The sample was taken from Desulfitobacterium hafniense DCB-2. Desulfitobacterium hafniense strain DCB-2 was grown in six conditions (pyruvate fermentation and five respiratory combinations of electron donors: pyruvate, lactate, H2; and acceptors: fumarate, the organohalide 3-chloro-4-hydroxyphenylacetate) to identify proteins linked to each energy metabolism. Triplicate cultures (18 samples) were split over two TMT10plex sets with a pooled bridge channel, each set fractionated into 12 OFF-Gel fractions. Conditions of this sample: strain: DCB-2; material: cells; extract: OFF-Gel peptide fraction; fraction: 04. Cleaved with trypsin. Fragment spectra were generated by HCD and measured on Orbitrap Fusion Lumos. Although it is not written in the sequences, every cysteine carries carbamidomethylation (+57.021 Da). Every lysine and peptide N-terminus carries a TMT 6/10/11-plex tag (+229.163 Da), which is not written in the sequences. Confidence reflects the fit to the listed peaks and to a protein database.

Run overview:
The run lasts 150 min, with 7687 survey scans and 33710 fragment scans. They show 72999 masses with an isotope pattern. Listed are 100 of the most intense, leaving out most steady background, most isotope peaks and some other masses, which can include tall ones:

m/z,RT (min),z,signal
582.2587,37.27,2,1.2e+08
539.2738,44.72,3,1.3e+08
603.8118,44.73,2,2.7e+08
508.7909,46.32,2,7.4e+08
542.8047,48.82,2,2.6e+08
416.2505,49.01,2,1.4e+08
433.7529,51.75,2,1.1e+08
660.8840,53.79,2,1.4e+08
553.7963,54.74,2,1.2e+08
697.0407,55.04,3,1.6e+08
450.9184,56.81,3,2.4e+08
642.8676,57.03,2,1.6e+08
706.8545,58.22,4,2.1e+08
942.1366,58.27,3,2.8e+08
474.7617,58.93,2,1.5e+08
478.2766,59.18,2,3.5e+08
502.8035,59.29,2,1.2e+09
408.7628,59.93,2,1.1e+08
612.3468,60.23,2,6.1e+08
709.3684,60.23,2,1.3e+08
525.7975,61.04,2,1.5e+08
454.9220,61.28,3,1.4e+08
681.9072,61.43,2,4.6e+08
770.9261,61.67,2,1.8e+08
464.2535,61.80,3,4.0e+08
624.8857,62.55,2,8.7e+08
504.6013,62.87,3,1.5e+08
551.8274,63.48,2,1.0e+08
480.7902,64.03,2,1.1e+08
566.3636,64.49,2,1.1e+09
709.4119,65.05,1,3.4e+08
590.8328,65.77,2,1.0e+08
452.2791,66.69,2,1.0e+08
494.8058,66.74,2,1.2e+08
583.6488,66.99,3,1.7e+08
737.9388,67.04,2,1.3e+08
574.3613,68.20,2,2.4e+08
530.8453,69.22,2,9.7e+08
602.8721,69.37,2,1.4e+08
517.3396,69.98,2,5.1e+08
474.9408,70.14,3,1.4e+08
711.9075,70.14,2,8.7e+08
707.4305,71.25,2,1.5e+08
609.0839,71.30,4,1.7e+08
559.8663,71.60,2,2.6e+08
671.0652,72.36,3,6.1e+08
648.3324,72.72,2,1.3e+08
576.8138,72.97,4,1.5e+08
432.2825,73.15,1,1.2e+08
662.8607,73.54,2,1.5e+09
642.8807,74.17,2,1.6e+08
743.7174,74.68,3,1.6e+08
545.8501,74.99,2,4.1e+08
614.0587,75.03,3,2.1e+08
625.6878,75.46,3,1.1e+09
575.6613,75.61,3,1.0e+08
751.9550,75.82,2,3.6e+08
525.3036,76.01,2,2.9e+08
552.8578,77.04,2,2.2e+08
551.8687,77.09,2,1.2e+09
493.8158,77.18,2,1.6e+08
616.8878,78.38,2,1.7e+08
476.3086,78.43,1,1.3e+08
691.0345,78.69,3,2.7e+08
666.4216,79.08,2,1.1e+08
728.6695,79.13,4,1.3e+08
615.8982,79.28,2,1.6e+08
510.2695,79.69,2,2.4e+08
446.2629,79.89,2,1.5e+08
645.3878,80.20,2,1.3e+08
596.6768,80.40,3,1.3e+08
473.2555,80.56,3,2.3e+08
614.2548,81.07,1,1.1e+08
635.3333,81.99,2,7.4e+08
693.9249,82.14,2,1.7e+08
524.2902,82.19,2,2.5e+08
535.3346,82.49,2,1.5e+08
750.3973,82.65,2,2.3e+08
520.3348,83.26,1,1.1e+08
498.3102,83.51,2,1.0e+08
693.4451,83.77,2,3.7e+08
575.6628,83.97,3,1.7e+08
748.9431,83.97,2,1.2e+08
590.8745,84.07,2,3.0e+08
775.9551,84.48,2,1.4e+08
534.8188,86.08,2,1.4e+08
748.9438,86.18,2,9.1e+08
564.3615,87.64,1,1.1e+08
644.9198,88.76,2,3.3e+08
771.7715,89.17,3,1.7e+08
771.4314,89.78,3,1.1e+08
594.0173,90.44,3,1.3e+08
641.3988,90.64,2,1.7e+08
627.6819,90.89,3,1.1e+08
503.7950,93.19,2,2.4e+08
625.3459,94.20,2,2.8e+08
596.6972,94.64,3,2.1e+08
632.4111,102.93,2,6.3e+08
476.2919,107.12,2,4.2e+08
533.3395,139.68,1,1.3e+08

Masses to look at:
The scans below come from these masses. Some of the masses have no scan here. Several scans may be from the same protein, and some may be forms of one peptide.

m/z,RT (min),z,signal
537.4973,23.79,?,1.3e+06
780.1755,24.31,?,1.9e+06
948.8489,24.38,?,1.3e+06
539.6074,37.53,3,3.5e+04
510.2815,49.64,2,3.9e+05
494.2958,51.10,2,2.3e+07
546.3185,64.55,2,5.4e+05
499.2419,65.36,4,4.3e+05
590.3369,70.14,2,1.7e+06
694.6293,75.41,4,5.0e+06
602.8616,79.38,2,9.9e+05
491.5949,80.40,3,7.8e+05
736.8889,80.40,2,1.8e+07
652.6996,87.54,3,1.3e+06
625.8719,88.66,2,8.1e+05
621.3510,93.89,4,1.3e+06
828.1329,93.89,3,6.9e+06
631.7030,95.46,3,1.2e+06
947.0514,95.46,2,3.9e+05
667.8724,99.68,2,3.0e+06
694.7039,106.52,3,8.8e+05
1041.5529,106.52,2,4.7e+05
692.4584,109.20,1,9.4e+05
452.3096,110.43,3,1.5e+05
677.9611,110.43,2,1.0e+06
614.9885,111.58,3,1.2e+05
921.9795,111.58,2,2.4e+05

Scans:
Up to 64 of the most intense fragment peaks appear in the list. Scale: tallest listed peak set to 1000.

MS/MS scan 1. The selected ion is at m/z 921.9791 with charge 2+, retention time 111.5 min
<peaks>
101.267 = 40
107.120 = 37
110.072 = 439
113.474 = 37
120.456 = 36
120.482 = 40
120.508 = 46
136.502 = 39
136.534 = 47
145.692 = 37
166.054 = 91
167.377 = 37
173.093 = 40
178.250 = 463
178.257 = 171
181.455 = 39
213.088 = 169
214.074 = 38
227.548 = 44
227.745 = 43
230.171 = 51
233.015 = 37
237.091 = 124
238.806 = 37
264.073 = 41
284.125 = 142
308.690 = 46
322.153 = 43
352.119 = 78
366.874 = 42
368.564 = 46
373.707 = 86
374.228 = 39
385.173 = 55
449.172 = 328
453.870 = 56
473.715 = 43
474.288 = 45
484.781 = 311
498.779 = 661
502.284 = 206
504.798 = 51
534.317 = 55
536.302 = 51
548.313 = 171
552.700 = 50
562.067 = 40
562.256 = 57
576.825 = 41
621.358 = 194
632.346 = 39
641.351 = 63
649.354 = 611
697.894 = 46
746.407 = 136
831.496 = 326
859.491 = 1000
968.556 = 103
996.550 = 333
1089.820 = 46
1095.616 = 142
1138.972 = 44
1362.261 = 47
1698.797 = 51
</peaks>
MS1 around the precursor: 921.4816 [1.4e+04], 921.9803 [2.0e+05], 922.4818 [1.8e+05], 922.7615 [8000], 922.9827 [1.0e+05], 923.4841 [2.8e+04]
Explained peaks:
mz,ion
110.072,H immonium
166.054,y_1
173.093,y_2-CH4SO
213.088,int(PD)
230.171,whole tag
237.091,y_2
284.125,int(PDA)
352.119,y_3
374.228,b_2
385.173,y_4-CH4SO
449.172,y_4
474.288,a_3
498.779,b_7++
502.284,b_3
536.302,int(LHVW)
548.313,b_8++
562.256,y_5
621.358,a_4
632.346,b_9-H2O++
641.351,b_9++
649.354,b_4
697.894,b_10++
746.407,b_5
831.496,a_6
859.491,b_6
968.556,a_7
996.550,b_7
1095.616,b_8
Sequences that fit:
1. SGQFPLHVWLPDAM[Oxidation] [firm]
Protein: Proton-translocating NADH-quinone oxidoreductase, chain L (Dhaf_3743, B8FRJ9)

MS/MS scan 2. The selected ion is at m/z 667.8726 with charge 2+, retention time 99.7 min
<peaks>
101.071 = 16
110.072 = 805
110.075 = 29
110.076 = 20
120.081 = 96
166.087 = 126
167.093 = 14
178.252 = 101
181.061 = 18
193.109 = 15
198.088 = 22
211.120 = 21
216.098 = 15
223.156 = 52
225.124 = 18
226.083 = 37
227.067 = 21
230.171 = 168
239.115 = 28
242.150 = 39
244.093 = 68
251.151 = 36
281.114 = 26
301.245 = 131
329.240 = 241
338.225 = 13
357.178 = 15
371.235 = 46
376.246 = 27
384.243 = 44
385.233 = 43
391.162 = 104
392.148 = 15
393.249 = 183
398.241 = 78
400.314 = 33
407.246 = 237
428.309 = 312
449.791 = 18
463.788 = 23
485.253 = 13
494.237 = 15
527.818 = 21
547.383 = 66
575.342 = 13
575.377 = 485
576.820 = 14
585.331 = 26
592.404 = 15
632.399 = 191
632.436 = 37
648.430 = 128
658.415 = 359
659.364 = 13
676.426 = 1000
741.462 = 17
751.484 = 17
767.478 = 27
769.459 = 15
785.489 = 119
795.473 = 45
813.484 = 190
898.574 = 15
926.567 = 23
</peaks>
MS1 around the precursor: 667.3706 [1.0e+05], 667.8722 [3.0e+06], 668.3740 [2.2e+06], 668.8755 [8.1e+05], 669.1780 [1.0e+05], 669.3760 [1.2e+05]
Explained peaks:
mz,ion
101.071,Q immonium
110.072,H immonium
120.081,F immonium
166.087,y_1
211.120,int(TH-CO)
216.098,int(QD-CO)
223.156,int(HI-CO)
230.171,whole tag
239.115,int(TH)
242.150,int(IQ)
244.093,int(QD)
251.151,int(HI)
281.114,y_2
301.245,a_1
329.240,b_1
357.178,int(IQD)
391.162,y_3-H2O
392.148,y_3-NH3
398.241,b_5-H2O++
400.314,a_2
407.246,b_5++
428.309,b_2
463.788,b_6++
485.253,int(VFTH)
494.237,int(HIQD)
527.818,b_7++
547.383,a_3
575.377,b_3
576.820,b_8-NH3++
585.331,b_8++
648.430,a_4
658.415,b_4-H2O
659.364,parent-NH3++
676.426,b_4
785.489,a_5
795.473,b_5-H2O
813.484,b_5
898.574,a_6
926.567,b_6
Sequences that fit:
1. VVFTHIQDF [firm]
Protein: Lysine--tRNA ligase (lysS, B8FZE8)

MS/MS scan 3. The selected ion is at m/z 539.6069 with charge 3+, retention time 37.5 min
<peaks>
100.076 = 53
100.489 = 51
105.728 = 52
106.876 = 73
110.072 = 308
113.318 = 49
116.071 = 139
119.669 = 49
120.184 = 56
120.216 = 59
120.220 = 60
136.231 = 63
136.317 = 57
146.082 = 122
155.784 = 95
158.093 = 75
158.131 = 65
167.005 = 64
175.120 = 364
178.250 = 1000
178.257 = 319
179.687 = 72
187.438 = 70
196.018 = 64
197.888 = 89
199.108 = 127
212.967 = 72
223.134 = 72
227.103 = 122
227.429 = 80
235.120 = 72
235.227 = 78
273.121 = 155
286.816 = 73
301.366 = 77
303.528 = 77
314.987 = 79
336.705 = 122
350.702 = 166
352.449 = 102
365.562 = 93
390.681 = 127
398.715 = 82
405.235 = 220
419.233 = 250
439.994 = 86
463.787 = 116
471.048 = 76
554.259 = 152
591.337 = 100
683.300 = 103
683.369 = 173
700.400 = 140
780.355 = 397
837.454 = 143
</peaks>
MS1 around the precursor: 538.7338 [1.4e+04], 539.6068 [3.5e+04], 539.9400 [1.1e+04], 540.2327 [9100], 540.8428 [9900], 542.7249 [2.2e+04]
Explained peaks:
mz,ion
110.072,H immonium
158.093,y_1-NH3
175.120,y_1
273.121,y_2-NH3
350.702,b_4++
390.681,y_6++
419.233,b_5++
554.259,y_4
683.300,y_5
683.369,b_4-NH3
700.400,b_4
780.355,y_6
837.454,b_5
Sequences that fit:
1. RNAEHPEYTDR [firm]
Protein: Lysine--tRNA ligase (lysS, B8FZE8)

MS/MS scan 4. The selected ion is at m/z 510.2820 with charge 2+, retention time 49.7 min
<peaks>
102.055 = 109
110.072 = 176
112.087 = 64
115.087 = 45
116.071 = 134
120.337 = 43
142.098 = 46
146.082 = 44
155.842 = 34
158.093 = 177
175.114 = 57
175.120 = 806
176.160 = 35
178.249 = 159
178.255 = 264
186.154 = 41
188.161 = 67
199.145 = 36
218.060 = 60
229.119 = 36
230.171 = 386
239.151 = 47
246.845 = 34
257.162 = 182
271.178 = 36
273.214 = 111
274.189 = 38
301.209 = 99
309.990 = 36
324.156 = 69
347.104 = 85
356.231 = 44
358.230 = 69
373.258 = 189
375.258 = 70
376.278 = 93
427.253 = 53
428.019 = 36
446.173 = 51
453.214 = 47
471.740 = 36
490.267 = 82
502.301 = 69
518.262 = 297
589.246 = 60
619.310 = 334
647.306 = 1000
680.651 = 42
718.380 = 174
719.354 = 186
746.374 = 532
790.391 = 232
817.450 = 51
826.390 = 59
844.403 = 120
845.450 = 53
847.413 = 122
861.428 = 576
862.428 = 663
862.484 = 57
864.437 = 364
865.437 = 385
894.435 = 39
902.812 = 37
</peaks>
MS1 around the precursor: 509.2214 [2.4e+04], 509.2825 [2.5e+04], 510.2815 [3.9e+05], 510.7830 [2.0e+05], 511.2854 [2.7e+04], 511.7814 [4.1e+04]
Explained peaks:
mz,ion
102.055,E immonium
112.087,R-NH3 immonium
158.093,y_1-NH3
175.120,y_1
199.145,int(VV)
218.060,int(GC)
229.119,int(EV)
230.171,whole tag
257.162,y_2-NH3
273.214,a_1
274.189,y_2
301.209,b_1
347.104,int(GCE)
356.231,y_3-NH3
358.230,b_2
373.258,y_3
446.173,int(GCEV)
490.267,a_3
502.301,y_4
518.262,b_3
619.310,a_4
647.306,b_4
718.380,a_5
719.354,y_6
746.374,b_5
817.450,a_6
845.450,b_6
Sequences that fit:
1. AGCEVVR [firm]
Protein: 4-hydroxy-3-methylbut-2-en-1-yl diphosphate synthase (flavodoxin) (ispG, B8FR29)

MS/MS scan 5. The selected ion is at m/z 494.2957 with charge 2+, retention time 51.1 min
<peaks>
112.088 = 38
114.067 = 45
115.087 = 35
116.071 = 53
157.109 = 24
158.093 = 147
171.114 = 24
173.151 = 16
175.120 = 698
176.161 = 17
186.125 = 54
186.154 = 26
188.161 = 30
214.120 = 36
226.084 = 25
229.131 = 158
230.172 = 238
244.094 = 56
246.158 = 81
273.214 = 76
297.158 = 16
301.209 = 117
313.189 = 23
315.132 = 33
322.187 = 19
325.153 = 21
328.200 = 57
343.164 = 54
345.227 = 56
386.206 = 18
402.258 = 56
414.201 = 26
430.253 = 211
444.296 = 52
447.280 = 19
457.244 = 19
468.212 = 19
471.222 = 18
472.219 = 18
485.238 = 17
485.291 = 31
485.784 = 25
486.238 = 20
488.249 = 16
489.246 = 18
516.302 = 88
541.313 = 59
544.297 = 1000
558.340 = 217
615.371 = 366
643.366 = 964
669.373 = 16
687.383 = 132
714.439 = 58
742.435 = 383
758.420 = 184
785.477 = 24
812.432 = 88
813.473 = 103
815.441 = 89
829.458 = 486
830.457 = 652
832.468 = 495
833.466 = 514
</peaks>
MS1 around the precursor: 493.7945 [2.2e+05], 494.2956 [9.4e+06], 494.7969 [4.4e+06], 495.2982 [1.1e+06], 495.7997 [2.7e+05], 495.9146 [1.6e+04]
Explained peaks:
mz,ion
112.088,R-NH3 immonium
157.109,y_1-H2O
158.093,y_1-NH3
171.114,int(VA)
175.120,y_1
186.125,int(NV-CO)
214.120,int(NV)
226.084,int(EN-H2O)
229.131,y_2-NH3
230.172,whole tag
244.094,int(EN)
246.158,y_2
273.214,a_1
301.209,b_1
313.189,int(NVV)
325.153,int(ENV-H2O)
328.200,y_3-NH3
343.164,int(ENV)
345.227,y_3
402.258,a_2
430.253,b_2
444.296,y_4
485.291,parent-H2O++
485.784,parent-NH3++
516.302,a_3
541.313,y_5-NH3
544.297,b_3
558.340,y_5
615.371,a_4
643.366,b_4
669.373,y_6-H2O
687.383,y_6
714.439,a_5
742.435,b_5
785.477,a_6
813.473,b_6
Sequences that fit:
1. AENVVAR [firm]
Protein: Proton-translocating NADH-quinone oxidoreductase, chain L (Dhaf_3743, B8FRJ9)

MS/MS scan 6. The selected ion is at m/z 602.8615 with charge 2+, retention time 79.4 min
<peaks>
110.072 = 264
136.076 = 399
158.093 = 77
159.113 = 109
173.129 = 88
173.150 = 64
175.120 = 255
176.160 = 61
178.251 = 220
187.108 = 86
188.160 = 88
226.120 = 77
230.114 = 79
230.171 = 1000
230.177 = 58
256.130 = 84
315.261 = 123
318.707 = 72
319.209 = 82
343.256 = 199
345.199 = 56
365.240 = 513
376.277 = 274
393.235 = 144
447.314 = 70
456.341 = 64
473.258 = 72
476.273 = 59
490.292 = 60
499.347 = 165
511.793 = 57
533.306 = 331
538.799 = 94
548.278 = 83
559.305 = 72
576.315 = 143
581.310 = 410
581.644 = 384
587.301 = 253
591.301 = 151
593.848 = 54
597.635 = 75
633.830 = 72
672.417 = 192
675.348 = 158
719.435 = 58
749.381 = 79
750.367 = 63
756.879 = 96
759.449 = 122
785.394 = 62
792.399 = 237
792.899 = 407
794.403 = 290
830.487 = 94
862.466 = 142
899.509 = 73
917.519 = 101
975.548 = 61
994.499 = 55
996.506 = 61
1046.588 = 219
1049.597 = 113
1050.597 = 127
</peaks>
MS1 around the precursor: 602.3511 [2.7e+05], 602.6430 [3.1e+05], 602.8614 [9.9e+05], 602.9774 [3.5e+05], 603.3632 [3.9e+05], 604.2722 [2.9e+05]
Explained peaks:
mz,ion
158.093,y_1-NH3
175.120,y_1
230.171,whole tag
315.261,a_1
343.256,b_1
456.341,b_2
533.306,y_5
672.417,b_4
749.381,y_7
759.449,b_5
830.487,b_6
862.466,y_8
899.509,b_7-H2O
917.519,b_7
Sequences that fit:
1. LLTDSASIR [firm]
Protein: Lysine--tRNA ligase (lysS, B8FZE8)

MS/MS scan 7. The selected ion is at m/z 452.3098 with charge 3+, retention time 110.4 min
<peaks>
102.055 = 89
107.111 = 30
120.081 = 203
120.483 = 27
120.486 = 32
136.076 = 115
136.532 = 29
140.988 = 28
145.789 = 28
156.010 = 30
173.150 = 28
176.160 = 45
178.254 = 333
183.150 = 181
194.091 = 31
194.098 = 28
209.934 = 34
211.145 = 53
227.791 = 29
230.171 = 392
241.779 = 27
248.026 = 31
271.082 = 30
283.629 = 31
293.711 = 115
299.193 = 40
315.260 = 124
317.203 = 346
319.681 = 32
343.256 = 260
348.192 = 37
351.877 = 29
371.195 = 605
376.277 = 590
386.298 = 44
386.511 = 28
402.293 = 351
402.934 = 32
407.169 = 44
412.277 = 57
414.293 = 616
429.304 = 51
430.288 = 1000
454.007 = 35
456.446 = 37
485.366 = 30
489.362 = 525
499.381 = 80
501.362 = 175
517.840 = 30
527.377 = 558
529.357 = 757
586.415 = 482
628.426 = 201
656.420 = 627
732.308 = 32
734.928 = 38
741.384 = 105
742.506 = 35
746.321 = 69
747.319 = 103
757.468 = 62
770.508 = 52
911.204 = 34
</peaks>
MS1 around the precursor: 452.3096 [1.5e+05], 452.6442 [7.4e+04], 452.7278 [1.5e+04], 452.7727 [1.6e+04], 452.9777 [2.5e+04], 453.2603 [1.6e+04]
Explained peaks:
mz,ion
102.055,E immonium
230.171,whole tag
293.711,y_3++
315.260,a_1
343.256,b_1
376.277,y_1
386.298,a_2
414.293,b_2
489.362,y_2
499.381,a_3
527.377,b_3
586.415,y_3
628.426,a_4
656.420,b_4
Sequences that fit:
1. IALELPLK [firm]
Protein: Lysine--tRNA ligase (lysS, B8FZE8)

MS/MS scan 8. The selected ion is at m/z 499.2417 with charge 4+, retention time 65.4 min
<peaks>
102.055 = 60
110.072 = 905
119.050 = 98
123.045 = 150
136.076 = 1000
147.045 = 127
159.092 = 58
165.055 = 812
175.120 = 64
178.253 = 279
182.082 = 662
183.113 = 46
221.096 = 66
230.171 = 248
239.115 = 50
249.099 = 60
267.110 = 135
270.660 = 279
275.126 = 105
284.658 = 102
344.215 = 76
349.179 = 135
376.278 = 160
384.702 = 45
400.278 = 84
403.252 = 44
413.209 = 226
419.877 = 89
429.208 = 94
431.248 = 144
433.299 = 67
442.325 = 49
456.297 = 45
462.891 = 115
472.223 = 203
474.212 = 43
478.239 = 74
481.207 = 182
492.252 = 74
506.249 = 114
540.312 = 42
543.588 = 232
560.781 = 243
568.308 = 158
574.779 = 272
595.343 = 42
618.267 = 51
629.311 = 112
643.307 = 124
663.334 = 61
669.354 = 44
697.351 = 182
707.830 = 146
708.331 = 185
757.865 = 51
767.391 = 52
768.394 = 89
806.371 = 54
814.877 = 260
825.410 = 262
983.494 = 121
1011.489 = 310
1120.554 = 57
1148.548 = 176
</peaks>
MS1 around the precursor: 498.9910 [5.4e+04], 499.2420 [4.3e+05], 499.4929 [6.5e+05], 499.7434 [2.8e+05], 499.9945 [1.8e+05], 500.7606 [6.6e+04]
Explained peaks:
mz,ion
102.055,E immonium
110.072,H immonium
136.076,Y immonium
159.092,W immonium
182.082,y_1
230.171,whole tag
239.115,int(HE-CO)
249.099,int(HE-H2O)
267.110,int(HE)
275.126,int(HH)
284.658,b_3++
344.215,b_1
349.179,b_4++
403.252,a_2
413.209,b_5++
429.208,b_8+++
431.248,b_2
472.223,b_9+++
481.207,int(HEVD)
506.249,b_6++
540.312,a_3
543.588,b_11+++
568.308,b_3
574.779,b_7++
643.307,b_8++
669.354,a_4
697.351,b_4
707.830,b_9++
708.331,b_9++ 13C
806.371,b_11-NH3++
814.877,b_11++
825.410,b_5
983.494,a_6
1011.489,b_6
1120.554,a_7
1148.548,b_7
Sequences that fit:
1. NSHEQWHHEVDALY [firm]
Protein: endopeptidase La (Dhaf_4930, B8G0I8)

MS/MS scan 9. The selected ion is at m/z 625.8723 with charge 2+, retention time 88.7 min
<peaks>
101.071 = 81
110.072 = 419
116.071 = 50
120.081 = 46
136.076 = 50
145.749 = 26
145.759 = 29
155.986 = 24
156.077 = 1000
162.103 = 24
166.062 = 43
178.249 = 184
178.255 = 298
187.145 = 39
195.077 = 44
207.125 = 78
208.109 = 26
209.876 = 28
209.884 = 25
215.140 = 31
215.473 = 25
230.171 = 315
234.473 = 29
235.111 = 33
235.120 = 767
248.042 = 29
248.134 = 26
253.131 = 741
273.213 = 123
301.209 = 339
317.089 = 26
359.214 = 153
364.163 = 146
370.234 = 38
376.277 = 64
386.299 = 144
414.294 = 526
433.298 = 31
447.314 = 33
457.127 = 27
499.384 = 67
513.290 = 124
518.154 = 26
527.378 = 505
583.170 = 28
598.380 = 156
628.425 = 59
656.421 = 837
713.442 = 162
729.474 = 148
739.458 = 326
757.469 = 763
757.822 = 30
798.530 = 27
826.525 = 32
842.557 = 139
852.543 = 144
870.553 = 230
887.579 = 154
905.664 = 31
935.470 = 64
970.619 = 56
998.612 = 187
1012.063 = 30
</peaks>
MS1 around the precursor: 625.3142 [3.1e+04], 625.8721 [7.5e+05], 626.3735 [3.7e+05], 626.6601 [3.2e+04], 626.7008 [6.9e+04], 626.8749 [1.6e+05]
Explained peaks:
mz,ion
101.071,Q immonium
110.072,H immonium
156.077,y_1
187.145,int(TL-CO)
215.140,int(TL)
230.171,whole tag
235.120,y_2-H2O
253.131,y_2
273.213,a_1
301.209,b_1
364.163,y_3-NH3
386.299,a_2
414.294,b_2
499.384,a_3
527.378,b_3
628.425,a_4
656.421,b_4
729.474,a_5
739.458,b_5-H2O
757.469,b_5
842.557,a_6
852.543,b_6-H2O
870.553,b_6
970.619,a_7
998.612,b_7
Sequences that fit:
1. ALIETLQPH [firm]
Protein: DUF4317 family protein (Dhaf_2494, B8FUA8)

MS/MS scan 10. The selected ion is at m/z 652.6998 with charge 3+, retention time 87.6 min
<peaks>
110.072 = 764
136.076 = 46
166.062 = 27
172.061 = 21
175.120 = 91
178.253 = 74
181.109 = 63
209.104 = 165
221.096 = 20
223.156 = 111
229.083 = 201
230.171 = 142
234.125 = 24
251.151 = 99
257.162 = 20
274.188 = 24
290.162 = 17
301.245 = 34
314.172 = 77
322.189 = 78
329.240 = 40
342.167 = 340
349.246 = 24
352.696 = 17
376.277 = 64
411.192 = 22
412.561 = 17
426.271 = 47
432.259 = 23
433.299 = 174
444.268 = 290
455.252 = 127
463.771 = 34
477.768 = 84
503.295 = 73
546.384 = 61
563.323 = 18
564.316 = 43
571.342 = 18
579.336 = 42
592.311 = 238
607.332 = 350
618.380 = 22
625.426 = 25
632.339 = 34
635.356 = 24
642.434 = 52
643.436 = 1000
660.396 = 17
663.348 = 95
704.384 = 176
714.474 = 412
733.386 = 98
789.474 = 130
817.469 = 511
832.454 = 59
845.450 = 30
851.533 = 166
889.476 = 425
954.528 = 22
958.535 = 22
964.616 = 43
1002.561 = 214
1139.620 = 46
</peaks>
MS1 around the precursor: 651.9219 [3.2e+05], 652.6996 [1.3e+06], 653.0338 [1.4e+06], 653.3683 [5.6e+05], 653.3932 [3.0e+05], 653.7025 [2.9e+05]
Explained peaks:
mz,ion
110.072,H immonium
136.076,Y immonium
175.120,y_1
223.156,int(LH-CO)
230.171,whole tag
251.151,int(LH)
257.162,y_2-NH3
274.188,y_2
301.245,a_1
329.240,b_1
432.259,y_4
444.268,b_2
477.768,b_6++
503.295,y_5
579.336,a_3
607.332,b_3
632.339,y_6
704.384,b_4
733.386,y_7
789.474,a_5
817.469,b_5
832.454,y_8
889.476,y_9
954.528,b_6
1002.561,y_10
1139.620,y_11
Sequences that fit:
1. VDYPLHIGVTEAGTVR [firm]
Protein: 4-hydroxy-3-methylbut-2-en-1-yl diphosphate synthase (flavodoxin) (ispG, B8FR29)

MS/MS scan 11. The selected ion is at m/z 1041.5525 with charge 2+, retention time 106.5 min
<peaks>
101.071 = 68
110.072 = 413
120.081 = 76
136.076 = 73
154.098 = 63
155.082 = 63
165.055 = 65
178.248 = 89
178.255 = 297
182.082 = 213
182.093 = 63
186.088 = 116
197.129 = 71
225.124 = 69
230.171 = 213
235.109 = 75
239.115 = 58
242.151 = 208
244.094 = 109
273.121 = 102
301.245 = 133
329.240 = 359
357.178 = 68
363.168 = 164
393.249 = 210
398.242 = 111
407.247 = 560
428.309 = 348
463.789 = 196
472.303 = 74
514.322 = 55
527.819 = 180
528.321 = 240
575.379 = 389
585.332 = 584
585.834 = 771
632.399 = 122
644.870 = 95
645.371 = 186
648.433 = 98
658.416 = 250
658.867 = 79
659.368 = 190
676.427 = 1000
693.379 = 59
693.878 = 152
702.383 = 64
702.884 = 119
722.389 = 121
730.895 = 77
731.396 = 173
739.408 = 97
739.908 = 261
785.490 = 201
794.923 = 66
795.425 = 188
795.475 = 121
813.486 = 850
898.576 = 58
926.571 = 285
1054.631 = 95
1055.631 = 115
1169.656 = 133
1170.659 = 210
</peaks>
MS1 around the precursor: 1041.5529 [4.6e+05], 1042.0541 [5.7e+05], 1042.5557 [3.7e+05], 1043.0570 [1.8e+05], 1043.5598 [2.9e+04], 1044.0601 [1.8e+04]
Against scan 2, the neutral mass is about 747.36 Da heavier. Recurring here: that scan's b_1, b_2, b_3, b_4, b_5, b_6 and b_8++.
Explained peaks:
mz,ion
101.071,Q immonium
110.072,H immonium
120.081,F immonium
136.076,Y immonium
182.082,y_1
186.088,int(GQ)
230.171,whole tag
235.109,y_2-H2O
239.115,int(TH)
242.151,int(IQ)
244.094,int(QD)
273.121,int(SGQ)
301.245,a_1
329.240,b_1
357.178,int(IQD)
363.168,y_3-H2O
428.309,b_2
575.379,b_3
585.332,b_8++
585.834,b_8++ 13C
648.433,a_4
658.416,b_4-H2O
658.867,b_9++
676.427,b_4
693.379,b_10-H2O++
702.383,b_10++
730.895,b_11++
785.490,a_5
794.923,b_12++
795.475,b_5-H2O
813.486,b_5
898.576,a_6
926.571,b_6
1054.631,b_7
1055.631,b_7 13C
1169.656,b_8
Sequences that fit:
1. VVFTHIQDFSGQIQAY [firm]
Protein: Lysine--tRNA ligase (lysS, B8FZE8)

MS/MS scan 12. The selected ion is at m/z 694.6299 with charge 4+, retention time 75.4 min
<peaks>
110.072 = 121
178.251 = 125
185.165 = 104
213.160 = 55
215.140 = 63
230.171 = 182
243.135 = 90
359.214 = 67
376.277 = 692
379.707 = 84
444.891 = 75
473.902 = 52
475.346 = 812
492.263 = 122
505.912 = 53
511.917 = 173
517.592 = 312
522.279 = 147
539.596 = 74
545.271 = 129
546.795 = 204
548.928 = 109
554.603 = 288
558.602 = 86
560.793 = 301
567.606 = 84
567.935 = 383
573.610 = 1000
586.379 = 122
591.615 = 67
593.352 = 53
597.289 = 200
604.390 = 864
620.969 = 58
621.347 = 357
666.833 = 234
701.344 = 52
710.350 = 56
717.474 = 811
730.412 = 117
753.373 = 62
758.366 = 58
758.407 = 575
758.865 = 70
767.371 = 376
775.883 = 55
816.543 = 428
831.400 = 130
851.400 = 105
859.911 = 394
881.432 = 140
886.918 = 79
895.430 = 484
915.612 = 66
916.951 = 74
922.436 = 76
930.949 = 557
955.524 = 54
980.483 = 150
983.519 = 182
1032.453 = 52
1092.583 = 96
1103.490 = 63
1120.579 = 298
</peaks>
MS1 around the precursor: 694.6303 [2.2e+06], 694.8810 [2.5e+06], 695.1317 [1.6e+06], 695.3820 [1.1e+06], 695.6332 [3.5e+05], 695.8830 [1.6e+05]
Explained peaks:
mz,ion
110.072,H immonium
185.165,int(VI-CO)
213.160,int(VI)
215.140,int(IE-CO)
230.171,whole tag
243.135,int(IE)
359.214,b_1
376.277,y_1
379.707,b_4++
444.891,b_9+++
473.902,b_10+++
475.346,y_2
492.263,b_6++
511.917,b_11+++
522.279,b_2
554.603,b_12+++
560.793,b_7++
573.610,b_13+++
586.379,y_3-H2O
593.352,a_3
597.289,b_14+++
604.390,y_3
620.969,b_15+++
621.347,b_3
666.833,b_9++
701.344,b_10-H2O++
710.350,b_10++
717.474,y_4
730.412,a_4
758.366,b_11-H2O++
758.407,b_4
758.865,b_11-NH3++
767.371,b_11++
816.543,y_5
831.400,b_12++
851.400,b_13-NH3++
859.911,b_13++
886.918,b_14-NH3++
895.430,b_14++
915.612,y_6
922.436,b_15-NH3++
930.949,b_15++
955.524,a_6
980.483,b_16++
983.519,b_6
1092.583,a_7
1120.579,b_7
Sequences that fit:
1. EYVHPQHPDSNQGAAVVIEVK [firm]
Protein: Penicillin-binding protein 2 (Dhaf_4348, B8FVF1)

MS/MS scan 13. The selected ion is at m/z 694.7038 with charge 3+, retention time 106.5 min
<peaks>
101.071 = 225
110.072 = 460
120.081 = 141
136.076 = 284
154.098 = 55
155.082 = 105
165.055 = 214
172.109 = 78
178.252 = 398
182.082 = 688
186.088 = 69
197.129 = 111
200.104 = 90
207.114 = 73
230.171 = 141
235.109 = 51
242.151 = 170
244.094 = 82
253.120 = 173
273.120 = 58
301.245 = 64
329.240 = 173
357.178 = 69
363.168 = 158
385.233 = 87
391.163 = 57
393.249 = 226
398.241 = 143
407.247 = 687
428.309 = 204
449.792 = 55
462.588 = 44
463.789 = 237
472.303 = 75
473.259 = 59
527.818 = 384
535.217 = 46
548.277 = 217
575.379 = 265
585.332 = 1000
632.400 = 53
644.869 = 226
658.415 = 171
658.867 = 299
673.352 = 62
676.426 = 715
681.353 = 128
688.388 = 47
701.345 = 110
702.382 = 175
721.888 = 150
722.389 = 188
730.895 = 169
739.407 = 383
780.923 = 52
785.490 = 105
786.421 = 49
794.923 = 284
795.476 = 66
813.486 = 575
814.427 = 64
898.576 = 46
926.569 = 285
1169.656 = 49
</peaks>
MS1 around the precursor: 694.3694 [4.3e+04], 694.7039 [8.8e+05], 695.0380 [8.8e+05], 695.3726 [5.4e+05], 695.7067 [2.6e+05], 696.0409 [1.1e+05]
Same neutral mass as scan 11, at another charge and at about the same time. The peaks in common include that scan's b_6, b_8, b_8++, b_9++, b_10++, b_11++, b_12++ and y_1.
Explained peaks:
mz,ion
101.071,Q immonium
110.072,H immonium
120.081,F immonium
136.076,Y immonium
172.109,int(QA-CO)
182.082,y_1
186.088,int(GQ)
200.104,int(QA)
230.171,whole tag
235.109,y_2-H2O
242.151,int(IQ)
244.094,int(QD)
253.120,y_2
273.120,int(SGQ)
301.245,a_1
329.240,b_1
357.178,int(IQD)
363.168,y_3-H2O
391.163,int(QDF)
398.241,b_5-H2O++
407.247,b_5++
428.309,b_2
463.789,b_6++
527.818,b_7++
575.379,b_3
585.332,b_8++
658.415,b_4-H2O
658.867,b_9++
676.426,b_4
702.382,b_10++
721.888,b_11-H2O++
722.389,b_11-H2O++ 13C
730.895,b_11++
785.490,a_5
794.923,b_12++
795.476,b_5-H2O
813.486,b_5
898.576,a_6
926.569,b_6
1169.656,b_8
Sequences that fit:
1. VVFTHIQDFSGQIQAY [firm]
Protein: Lysine--tRNA ligase (lysS, B8FZE8)

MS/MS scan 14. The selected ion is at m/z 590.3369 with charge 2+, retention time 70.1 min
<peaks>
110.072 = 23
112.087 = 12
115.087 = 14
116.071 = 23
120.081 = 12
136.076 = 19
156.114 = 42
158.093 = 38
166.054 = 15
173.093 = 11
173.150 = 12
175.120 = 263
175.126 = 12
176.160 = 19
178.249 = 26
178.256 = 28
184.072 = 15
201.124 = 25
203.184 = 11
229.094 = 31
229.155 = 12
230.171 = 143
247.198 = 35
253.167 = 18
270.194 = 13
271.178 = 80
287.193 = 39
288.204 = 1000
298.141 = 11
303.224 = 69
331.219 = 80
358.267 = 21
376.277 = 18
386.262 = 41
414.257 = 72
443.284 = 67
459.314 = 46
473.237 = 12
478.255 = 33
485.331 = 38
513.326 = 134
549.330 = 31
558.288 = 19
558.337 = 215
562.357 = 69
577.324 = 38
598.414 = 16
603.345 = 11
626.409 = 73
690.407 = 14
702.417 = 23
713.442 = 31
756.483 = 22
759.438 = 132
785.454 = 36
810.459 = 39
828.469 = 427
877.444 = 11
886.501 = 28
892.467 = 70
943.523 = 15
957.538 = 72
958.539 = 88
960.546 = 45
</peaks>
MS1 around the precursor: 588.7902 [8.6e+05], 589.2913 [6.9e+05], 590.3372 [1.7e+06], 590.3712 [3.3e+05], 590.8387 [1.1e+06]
Explained peaks:
mz,ion
112.087,R-NH3 immonium
158.093,y_1-NH3
175.120,y_1
201.124,int(IS)
230.171,whole tag
270.194,y_2-H2O
271.178,y_2-NH3
288.204,y_2
303.224,a_1
331.219,b_1
414.257,b_2-CH4SO
473.237,y_4-NH3
478.255,b_2
513.326,b_3-CH4SO
549.330,a_3
558.337,parent-CH4SO++
577.324,b_3
603.345,y_5
626.409,b_4-CH4SO
690.407,b_4
702.417,y_6
713.442,b_5-CH4SO
759.438,b_5-H2O
785.454,y_7-CH4SO
828.469,b_6-CH4SO
892.467,b_6
Sequences that fit:
1. TM[Oxidation]VISDIR [firm]
Protein: Cyclic pyranopterin monophosphate synthase (moaC, B8FNT2)

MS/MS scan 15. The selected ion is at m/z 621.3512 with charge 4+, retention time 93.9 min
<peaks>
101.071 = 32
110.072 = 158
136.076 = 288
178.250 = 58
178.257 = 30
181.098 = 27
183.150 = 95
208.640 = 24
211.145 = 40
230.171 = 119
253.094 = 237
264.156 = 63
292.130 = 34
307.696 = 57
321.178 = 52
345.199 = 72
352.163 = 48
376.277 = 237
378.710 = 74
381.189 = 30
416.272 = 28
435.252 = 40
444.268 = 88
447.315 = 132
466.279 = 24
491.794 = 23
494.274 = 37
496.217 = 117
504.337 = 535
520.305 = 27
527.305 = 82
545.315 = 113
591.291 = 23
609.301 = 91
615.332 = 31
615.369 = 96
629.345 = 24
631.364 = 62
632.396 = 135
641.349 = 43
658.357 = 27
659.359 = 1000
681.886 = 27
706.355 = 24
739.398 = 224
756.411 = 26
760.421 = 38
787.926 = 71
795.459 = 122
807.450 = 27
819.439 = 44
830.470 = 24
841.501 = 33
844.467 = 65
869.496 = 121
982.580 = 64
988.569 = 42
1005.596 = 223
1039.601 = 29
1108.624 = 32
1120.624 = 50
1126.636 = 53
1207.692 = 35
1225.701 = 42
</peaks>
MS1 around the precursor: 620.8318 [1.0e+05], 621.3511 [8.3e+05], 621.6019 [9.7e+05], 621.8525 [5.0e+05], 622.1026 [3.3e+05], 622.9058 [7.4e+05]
Explained peaks:
mz,ion
101.071,Q immonium
110.072,H immonium
136.076,Y immonium
183.150,int(PL-CO)
211.145,int(PL)
230.171,whole tag
253.094,int(HD)
292.130,int(YQ)
345.199,b_1
352.163,int(VHD)
376.277,y_1
381.189,int(GSVH)
416.272,a_2
444.268,b_2
447.315,y_2
504.337,y_3
527.305,b_3-H2O
545.315,b_3
615.369,y_4-NH3
629.345,y_9++
631.364,a_4
632.396,y_4
641.349,b_4-H2O
659.359,b_4
681.886,b_11++
739.398,b_12++
756.411,b_5
787.926,b_13++
795.459,y_5
807.450,y_13++
841.501,a_6
844.467,b_14++
869.496,b_6
982.580,b_7
988.569,y_7-NH3
1005.596,y_7
1039.601,b_8
1108.624,b_9-H2O
1120.624,y_8
1126.636,b_9
1207.692,b_10-H2O
1225.701,b_10
Sequences that fit:
1. DVTNPLLGSVHDPIYQGAK [firm]
Protein: endopeptidase La (Dhaf_4930, B8G0I8)

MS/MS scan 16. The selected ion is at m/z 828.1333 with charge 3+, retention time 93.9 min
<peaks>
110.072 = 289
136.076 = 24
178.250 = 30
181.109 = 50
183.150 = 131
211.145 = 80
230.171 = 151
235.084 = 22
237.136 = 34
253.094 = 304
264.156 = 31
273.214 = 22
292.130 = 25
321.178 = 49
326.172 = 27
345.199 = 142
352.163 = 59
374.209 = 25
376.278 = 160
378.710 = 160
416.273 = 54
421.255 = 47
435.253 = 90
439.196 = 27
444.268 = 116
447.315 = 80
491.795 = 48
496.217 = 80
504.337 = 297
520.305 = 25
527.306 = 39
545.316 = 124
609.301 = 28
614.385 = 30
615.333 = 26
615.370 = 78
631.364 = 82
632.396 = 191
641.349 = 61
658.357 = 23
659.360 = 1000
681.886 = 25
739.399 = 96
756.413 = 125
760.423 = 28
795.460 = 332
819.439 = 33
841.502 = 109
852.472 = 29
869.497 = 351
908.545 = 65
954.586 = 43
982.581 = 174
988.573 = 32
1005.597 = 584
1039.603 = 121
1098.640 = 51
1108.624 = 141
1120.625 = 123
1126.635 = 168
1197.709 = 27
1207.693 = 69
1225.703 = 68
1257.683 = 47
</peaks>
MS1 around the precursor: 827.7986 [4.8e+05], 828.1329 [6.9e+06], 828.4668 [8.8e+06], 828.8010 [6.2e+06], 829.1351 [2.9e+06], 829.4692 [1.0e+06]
Same neutral mass as scan 15, in a different charge state and at about the same time. Shared peaks include that scan's b_12++, y_1, y_2, y_3, y_4, y_5, y_7 and y_8.
Explained peaks:
mz,ion
110.072,H immonium
136.076,Y immonium
183.150,int(PL-CO)
211.145,int(PL)
230.171,whole tag
237.136,int(VH)
253.094,int(HD)
292.130,int(YQ)
326.172,int(DPI)
345.199,b_1
352.163,int(VHD)
374.209,int(PIY)
376.278,y_1
416.273,a_2
439.196,int(SVHD)
444.268,b_2
447.315,y_2
504.337,y_3
527.306,b_3-H2O
545.316,b_3
614.385,y_4-H2O
615.370,y_4-NH3
631.364,a_4
632.396,y_4
641.349,b_4-H2O
659.360,b_4
681.886,b_11++
739.399,b_12++
756.413,b_5
795.460,y_5
841.502,a_6
852.472,b_6-NH3
869.497,b_6
908.545,y_6
954.586,a_7
982.581,b_7
988.573,y_7-NH3
1005.597,y_7
1039.603,b_8
1098.640,a_9
1108.624,b_9-H2O
1120.625,y_8
1126.635,b_9
1197.709,a_10
1207.693,b_10-H2O
1225.703,b_10
1257.683,y_9
Sequences that fit:
1. DVTNPLLGSVHDPIYQGAK [firm]
Protein: endopeptidase La (Dhaf_4930, B8G0I8)

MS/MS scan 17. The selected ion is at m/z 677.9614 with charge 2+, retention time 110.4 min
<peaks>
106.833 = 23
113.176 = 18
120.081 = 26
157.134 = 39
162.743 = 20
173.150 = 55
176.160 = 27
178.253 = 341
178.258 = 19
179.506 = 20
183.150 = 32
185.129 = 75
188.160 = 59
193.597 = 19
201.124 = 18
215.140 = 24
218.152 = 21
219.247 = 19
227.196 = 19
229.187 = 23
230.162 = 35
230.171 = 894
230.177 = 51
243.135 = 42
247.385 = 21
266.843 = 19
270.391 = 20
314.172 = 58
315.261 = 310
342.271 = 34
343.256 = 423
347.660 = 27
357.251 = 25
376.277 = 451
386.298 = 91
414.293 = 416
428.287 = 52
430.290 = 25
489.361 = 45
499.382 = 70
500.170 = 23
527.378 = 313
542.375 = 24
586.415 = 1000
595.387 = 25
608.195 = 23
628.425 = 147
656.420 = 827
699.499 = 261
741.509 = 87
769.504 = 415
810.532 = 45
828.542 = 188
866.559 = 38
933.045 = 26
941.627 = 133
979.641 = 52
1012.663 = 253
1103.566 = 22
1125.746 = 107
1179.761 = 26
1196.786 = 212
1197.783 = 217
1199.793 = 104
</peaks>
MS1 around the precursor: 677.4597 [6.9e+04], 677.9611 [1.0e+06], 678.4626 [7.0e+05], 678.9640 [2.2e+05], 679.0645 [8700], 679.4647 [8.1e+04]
The same neutral mass as scan 7, at another charge and at about the same time. Recurring here: that scan's b_1, b_2, b_3, b_4, y_1, y_2 and y_3.
Explained peaks:
mz,ion
157.134,int(AL-CO)
185.129,int(AL)
215.140,int(LE-CO)
230.171,whole tag
243.135,int(LE)
314.172,int(ALE)
315.261,a_1
343.256,b_1
376.277,y_1
386.298,a_2
414.293,b_2
489.361,y_2
499.382,a_3
527.378,b_3
586.415,y_3
628.425,a_4
656.420,b_4
699.499,y_4
741.509,a_5
769.504,b_5
810.532,y_5-H2O
828.542,y_5
866.559,b_6
941.627,y_6
979.641,b_7
1012.663,y_7
Sequences that fit:
1. IALELPLK [firm]
Protein: Lysine--tRNA ligase (lysS, B8FZE8)

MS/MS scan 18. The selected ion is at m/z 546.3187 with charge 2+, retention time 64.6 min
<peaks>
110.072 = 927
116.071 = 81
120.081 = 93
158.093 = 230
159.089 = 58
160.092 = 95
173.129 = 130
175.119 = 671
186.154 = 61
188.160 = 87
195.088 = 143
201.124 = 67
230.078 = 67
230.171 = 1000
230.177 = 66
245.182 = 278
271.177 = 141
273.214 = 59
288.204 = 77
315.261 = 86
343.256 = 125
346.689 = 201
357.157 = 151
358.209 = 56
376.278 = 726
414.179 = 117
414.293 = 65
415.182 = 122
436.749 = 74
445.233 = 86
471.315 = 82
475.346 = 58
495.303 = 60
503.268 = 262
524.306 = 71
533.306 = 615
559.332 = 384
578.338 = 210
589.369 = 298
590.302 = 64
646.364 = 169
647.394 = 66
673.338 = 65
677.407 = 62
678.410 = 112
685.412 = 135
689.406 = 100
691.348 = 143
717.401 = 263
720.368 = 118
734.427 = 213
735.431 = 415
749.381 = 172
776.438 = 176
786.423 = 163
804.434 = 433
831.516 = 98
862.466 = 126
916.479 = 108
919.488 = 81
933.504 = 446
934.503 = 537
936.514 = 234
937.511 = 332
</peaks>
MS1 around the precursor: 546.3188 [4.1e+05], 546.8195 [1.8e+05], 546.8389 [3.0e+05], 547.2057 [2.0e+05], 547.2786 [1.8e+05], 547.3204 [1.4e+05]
Compared with scan 6, the neutral mass is about 113.09 Da lighter. Recurring here: scan 6's b_1, y_1, y_5 and y_7. Shifted by that mass: scan 6's b_4 to 559.332 (b_3 here), b_5 to 646.364 (b_4 here), b_6 to 717.401 (b_5 here), b_7 to 804.434 (b_6 here).
Explained peaks:
mz,ion
158.093,y_1-NH3
175.119,y_1
230.171,whole tag
271.177,y_2-NH3
288.204,y_2
315.261,a_1
343.256,b_1
358.209,y_3-NH3
533.306,y_5
559.332,b_3
646.364,b_4
689.406,a_5
717.401,b_5
749.381,y_7
776.438,a_6
786.423,b_6-H2O
804.434,b_6
Sequences that fit:
1. LTDSASIR [firm]
Protein: Lysine--tRNA ligase (lysS, B8FZE8)

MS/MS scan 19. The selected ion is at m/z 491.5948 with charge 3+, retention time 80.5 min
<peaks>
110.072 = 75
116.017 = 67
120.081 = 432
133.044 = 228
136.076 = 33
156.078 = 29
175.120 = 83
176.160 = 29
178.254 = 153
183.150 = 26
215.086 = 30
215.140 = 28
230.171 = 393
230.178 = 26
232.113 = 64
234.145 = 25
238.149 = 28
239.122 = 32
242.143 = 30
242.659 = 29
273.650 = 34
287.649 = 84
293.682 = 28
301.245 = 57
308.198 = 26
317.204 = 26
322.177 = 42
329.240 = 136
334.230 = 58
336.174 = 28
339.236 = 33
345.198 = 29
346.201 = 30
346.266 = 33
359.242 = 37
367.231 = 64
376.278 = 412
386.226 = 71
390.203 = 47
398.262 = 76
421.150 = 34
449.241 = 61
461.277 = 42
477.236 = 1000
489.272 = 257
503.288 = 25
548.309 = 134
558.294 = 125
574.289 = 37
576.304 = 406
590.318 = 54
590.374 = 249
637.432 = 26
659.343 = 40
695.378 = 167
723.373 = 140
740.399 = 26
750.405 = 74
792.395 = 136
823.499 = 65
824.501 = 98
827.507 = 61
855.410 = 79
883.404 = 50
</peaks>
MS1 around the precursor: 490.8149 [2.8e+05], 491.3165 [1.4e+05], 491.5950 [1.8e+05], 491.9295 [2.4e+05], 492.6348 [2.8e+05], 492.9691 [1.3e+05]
Explained peaks:
mz,ion
120.081,F immonium
133.044,C(cam) immonium
230.171,whole tag
301.245,a_1
329.240,b_1
376.278,y_1
449.241,y_5++
461.277,a_2
489.272,b_2
548.309,a_3
558.294,b_3-H2O
576.304,b_3
590.374,y_3
695.378,a_4
723.373,b_4
750.405,y_4
855.410,a_5
883.404,b_5
Sequences that fit:
1. VCSFCVDK [firm]
Protein: Small ribosomal subunit protein bS18 (rpsR, Q24MB9)

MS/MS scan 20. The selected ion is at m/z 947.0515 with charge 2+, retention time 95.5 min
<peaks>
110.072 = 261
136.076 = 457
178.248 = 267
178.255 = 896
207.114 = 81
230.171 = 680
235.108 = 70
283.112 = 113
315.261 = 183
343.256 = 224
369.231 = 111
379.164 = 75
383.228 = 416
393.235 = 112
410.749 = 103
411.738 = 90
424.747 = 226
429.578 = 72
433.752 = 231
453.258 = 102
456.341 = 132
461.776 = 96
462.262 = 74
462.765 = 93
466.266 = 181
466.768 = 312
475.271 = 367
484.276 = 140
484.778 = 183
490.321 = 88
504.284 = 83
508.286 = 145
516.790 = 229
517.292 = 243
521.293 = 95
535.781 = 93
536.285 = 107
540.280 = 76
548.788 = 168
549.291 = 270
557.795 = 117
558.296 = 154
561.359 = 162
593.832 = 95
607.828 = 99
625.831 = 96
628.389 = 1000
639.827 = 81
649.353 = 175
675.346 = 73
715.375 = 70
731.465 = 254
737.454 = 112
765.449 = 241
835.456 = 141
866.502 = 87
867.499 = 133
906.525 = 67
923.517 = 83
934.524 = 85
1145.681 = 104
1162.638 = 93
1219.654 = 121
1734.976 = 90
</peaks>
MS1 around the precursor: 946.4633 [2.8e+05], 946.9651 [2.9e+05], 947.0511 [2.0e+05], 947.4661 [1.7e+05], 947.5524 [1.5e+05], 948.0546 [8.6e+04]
Explained peaks:
mz,ion
136.076,Y immonium
230.171,whole tag
393.235,b_1
490.321,y_3
521.293,b_2
561.359,y_4
649.353,b_3
731.465,y_6
835.456,b_5
906.525,a_6
934.524,b_6
1145.681,y_10
1162.638,b_8
1219.654,b_9
Sequences that fit:
1. YQQVSVLDGIAGGK [firm]
Protein: YdjI (Dhaf_3078, B8G040)

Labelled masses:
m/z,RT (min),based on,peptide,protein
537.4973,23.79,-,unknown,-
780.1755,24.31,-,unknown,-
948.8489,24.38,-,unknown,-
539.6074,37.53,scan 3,RNAEHPEYTDR,lysS
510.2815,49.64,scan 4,AGCEVVR,ispG
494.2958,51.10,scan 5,AENVVAR,"Proton-translocating NADH-quinone oxidoreductase, chain L (B8FRJ9)"
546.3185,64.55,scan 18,LTDSASIR,lysS
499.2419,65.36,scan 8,NSHEQWHHEVDALY,endopeptidase La (B8G0I8)
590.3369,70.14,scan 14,TM[Oxidation]VISDIR,moaC
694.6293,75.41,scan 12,EYVHPQHPDSNQGAAVVIEVK,Penicillin-binding protein 2 (B8FVF1)
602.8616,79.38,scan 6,LLTDSASIR,lysS
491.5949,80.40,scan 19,VCSFCVDK,rpsR
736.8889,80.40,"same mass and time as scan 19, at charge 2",VCSFCVDK,rpsR
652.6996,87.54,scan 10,VDYPLHIGVTEAGTVR,ispG
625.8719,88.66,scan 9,ALIETLQPH,DUF4317 family protein (B8FUA8)
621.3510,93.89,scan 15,DVTNPLLGSVHDPIYQGAK,endopeptidase La (B8G0I8)
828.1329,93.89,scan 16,DVTNPLLGSVHDPIYQGAK,endopeptidase La (B8G0I8)
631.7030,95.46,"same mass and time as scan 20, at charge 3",YQQVSVLDGIAGGK,YdjI (B8G040)
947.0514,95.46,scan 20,YQQVSVLDGIAGGK,YdjI (B8G040)
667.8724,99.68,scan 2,VVFTHIQDF,lysS
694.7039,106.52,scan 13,VVFTHIQDFSGQIQAY,lysS
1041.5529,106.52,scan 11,VVFTHIQDFSGQIQAY,lysS
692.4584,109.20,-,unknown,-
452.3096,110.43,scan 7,IALELPLK,lysS
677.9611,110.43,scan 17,IALELPLK,lysS
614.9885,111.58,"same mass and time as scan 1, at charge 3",SGQFPLHVWLPDAM[Oxidation],"Proton-translocating NADH-quinone oxidoreductase, chain L (B8FRJ9)"
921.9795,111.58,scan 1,SGQFPLHVWLPDAM[Oxidation],"Proton-translocating NADH-quinone oxidoreductase, chain L (B8FRJ9)"

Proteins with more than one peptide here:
- Scans 1 and 5: 2 peptides of Proton-translocating NADH-quinone oxidoreductase, chain L (Dhaf_3743, B8FRJ9). These scans cover residues 248-261 and 539-545 of its 651 residues.
- Scans 2, 3, 6, 7, 11, 13, 17 and 18: 6 peptides of Lysine--tRNA ligase (lysS, B8FZE8). These scans cover residues 66-81, 220-227, 384-394 and 466-474 of its 488 residues.
- Scans 4 and 10: 2 peptides of 4-hydroxy-3-methylbut-2-en-1-yl diphosphate synthase (flavodoxin) (ispG, B8FR29). These scans cover residues 48-54 and 193-208 of its 364 residues.
- Scans 8, 15 and 16: 2 peptides of endopeptidase La (Dhaf_4930, B8G0I8). These scans cover residues 39-52 and 269-287 of its 652 residues.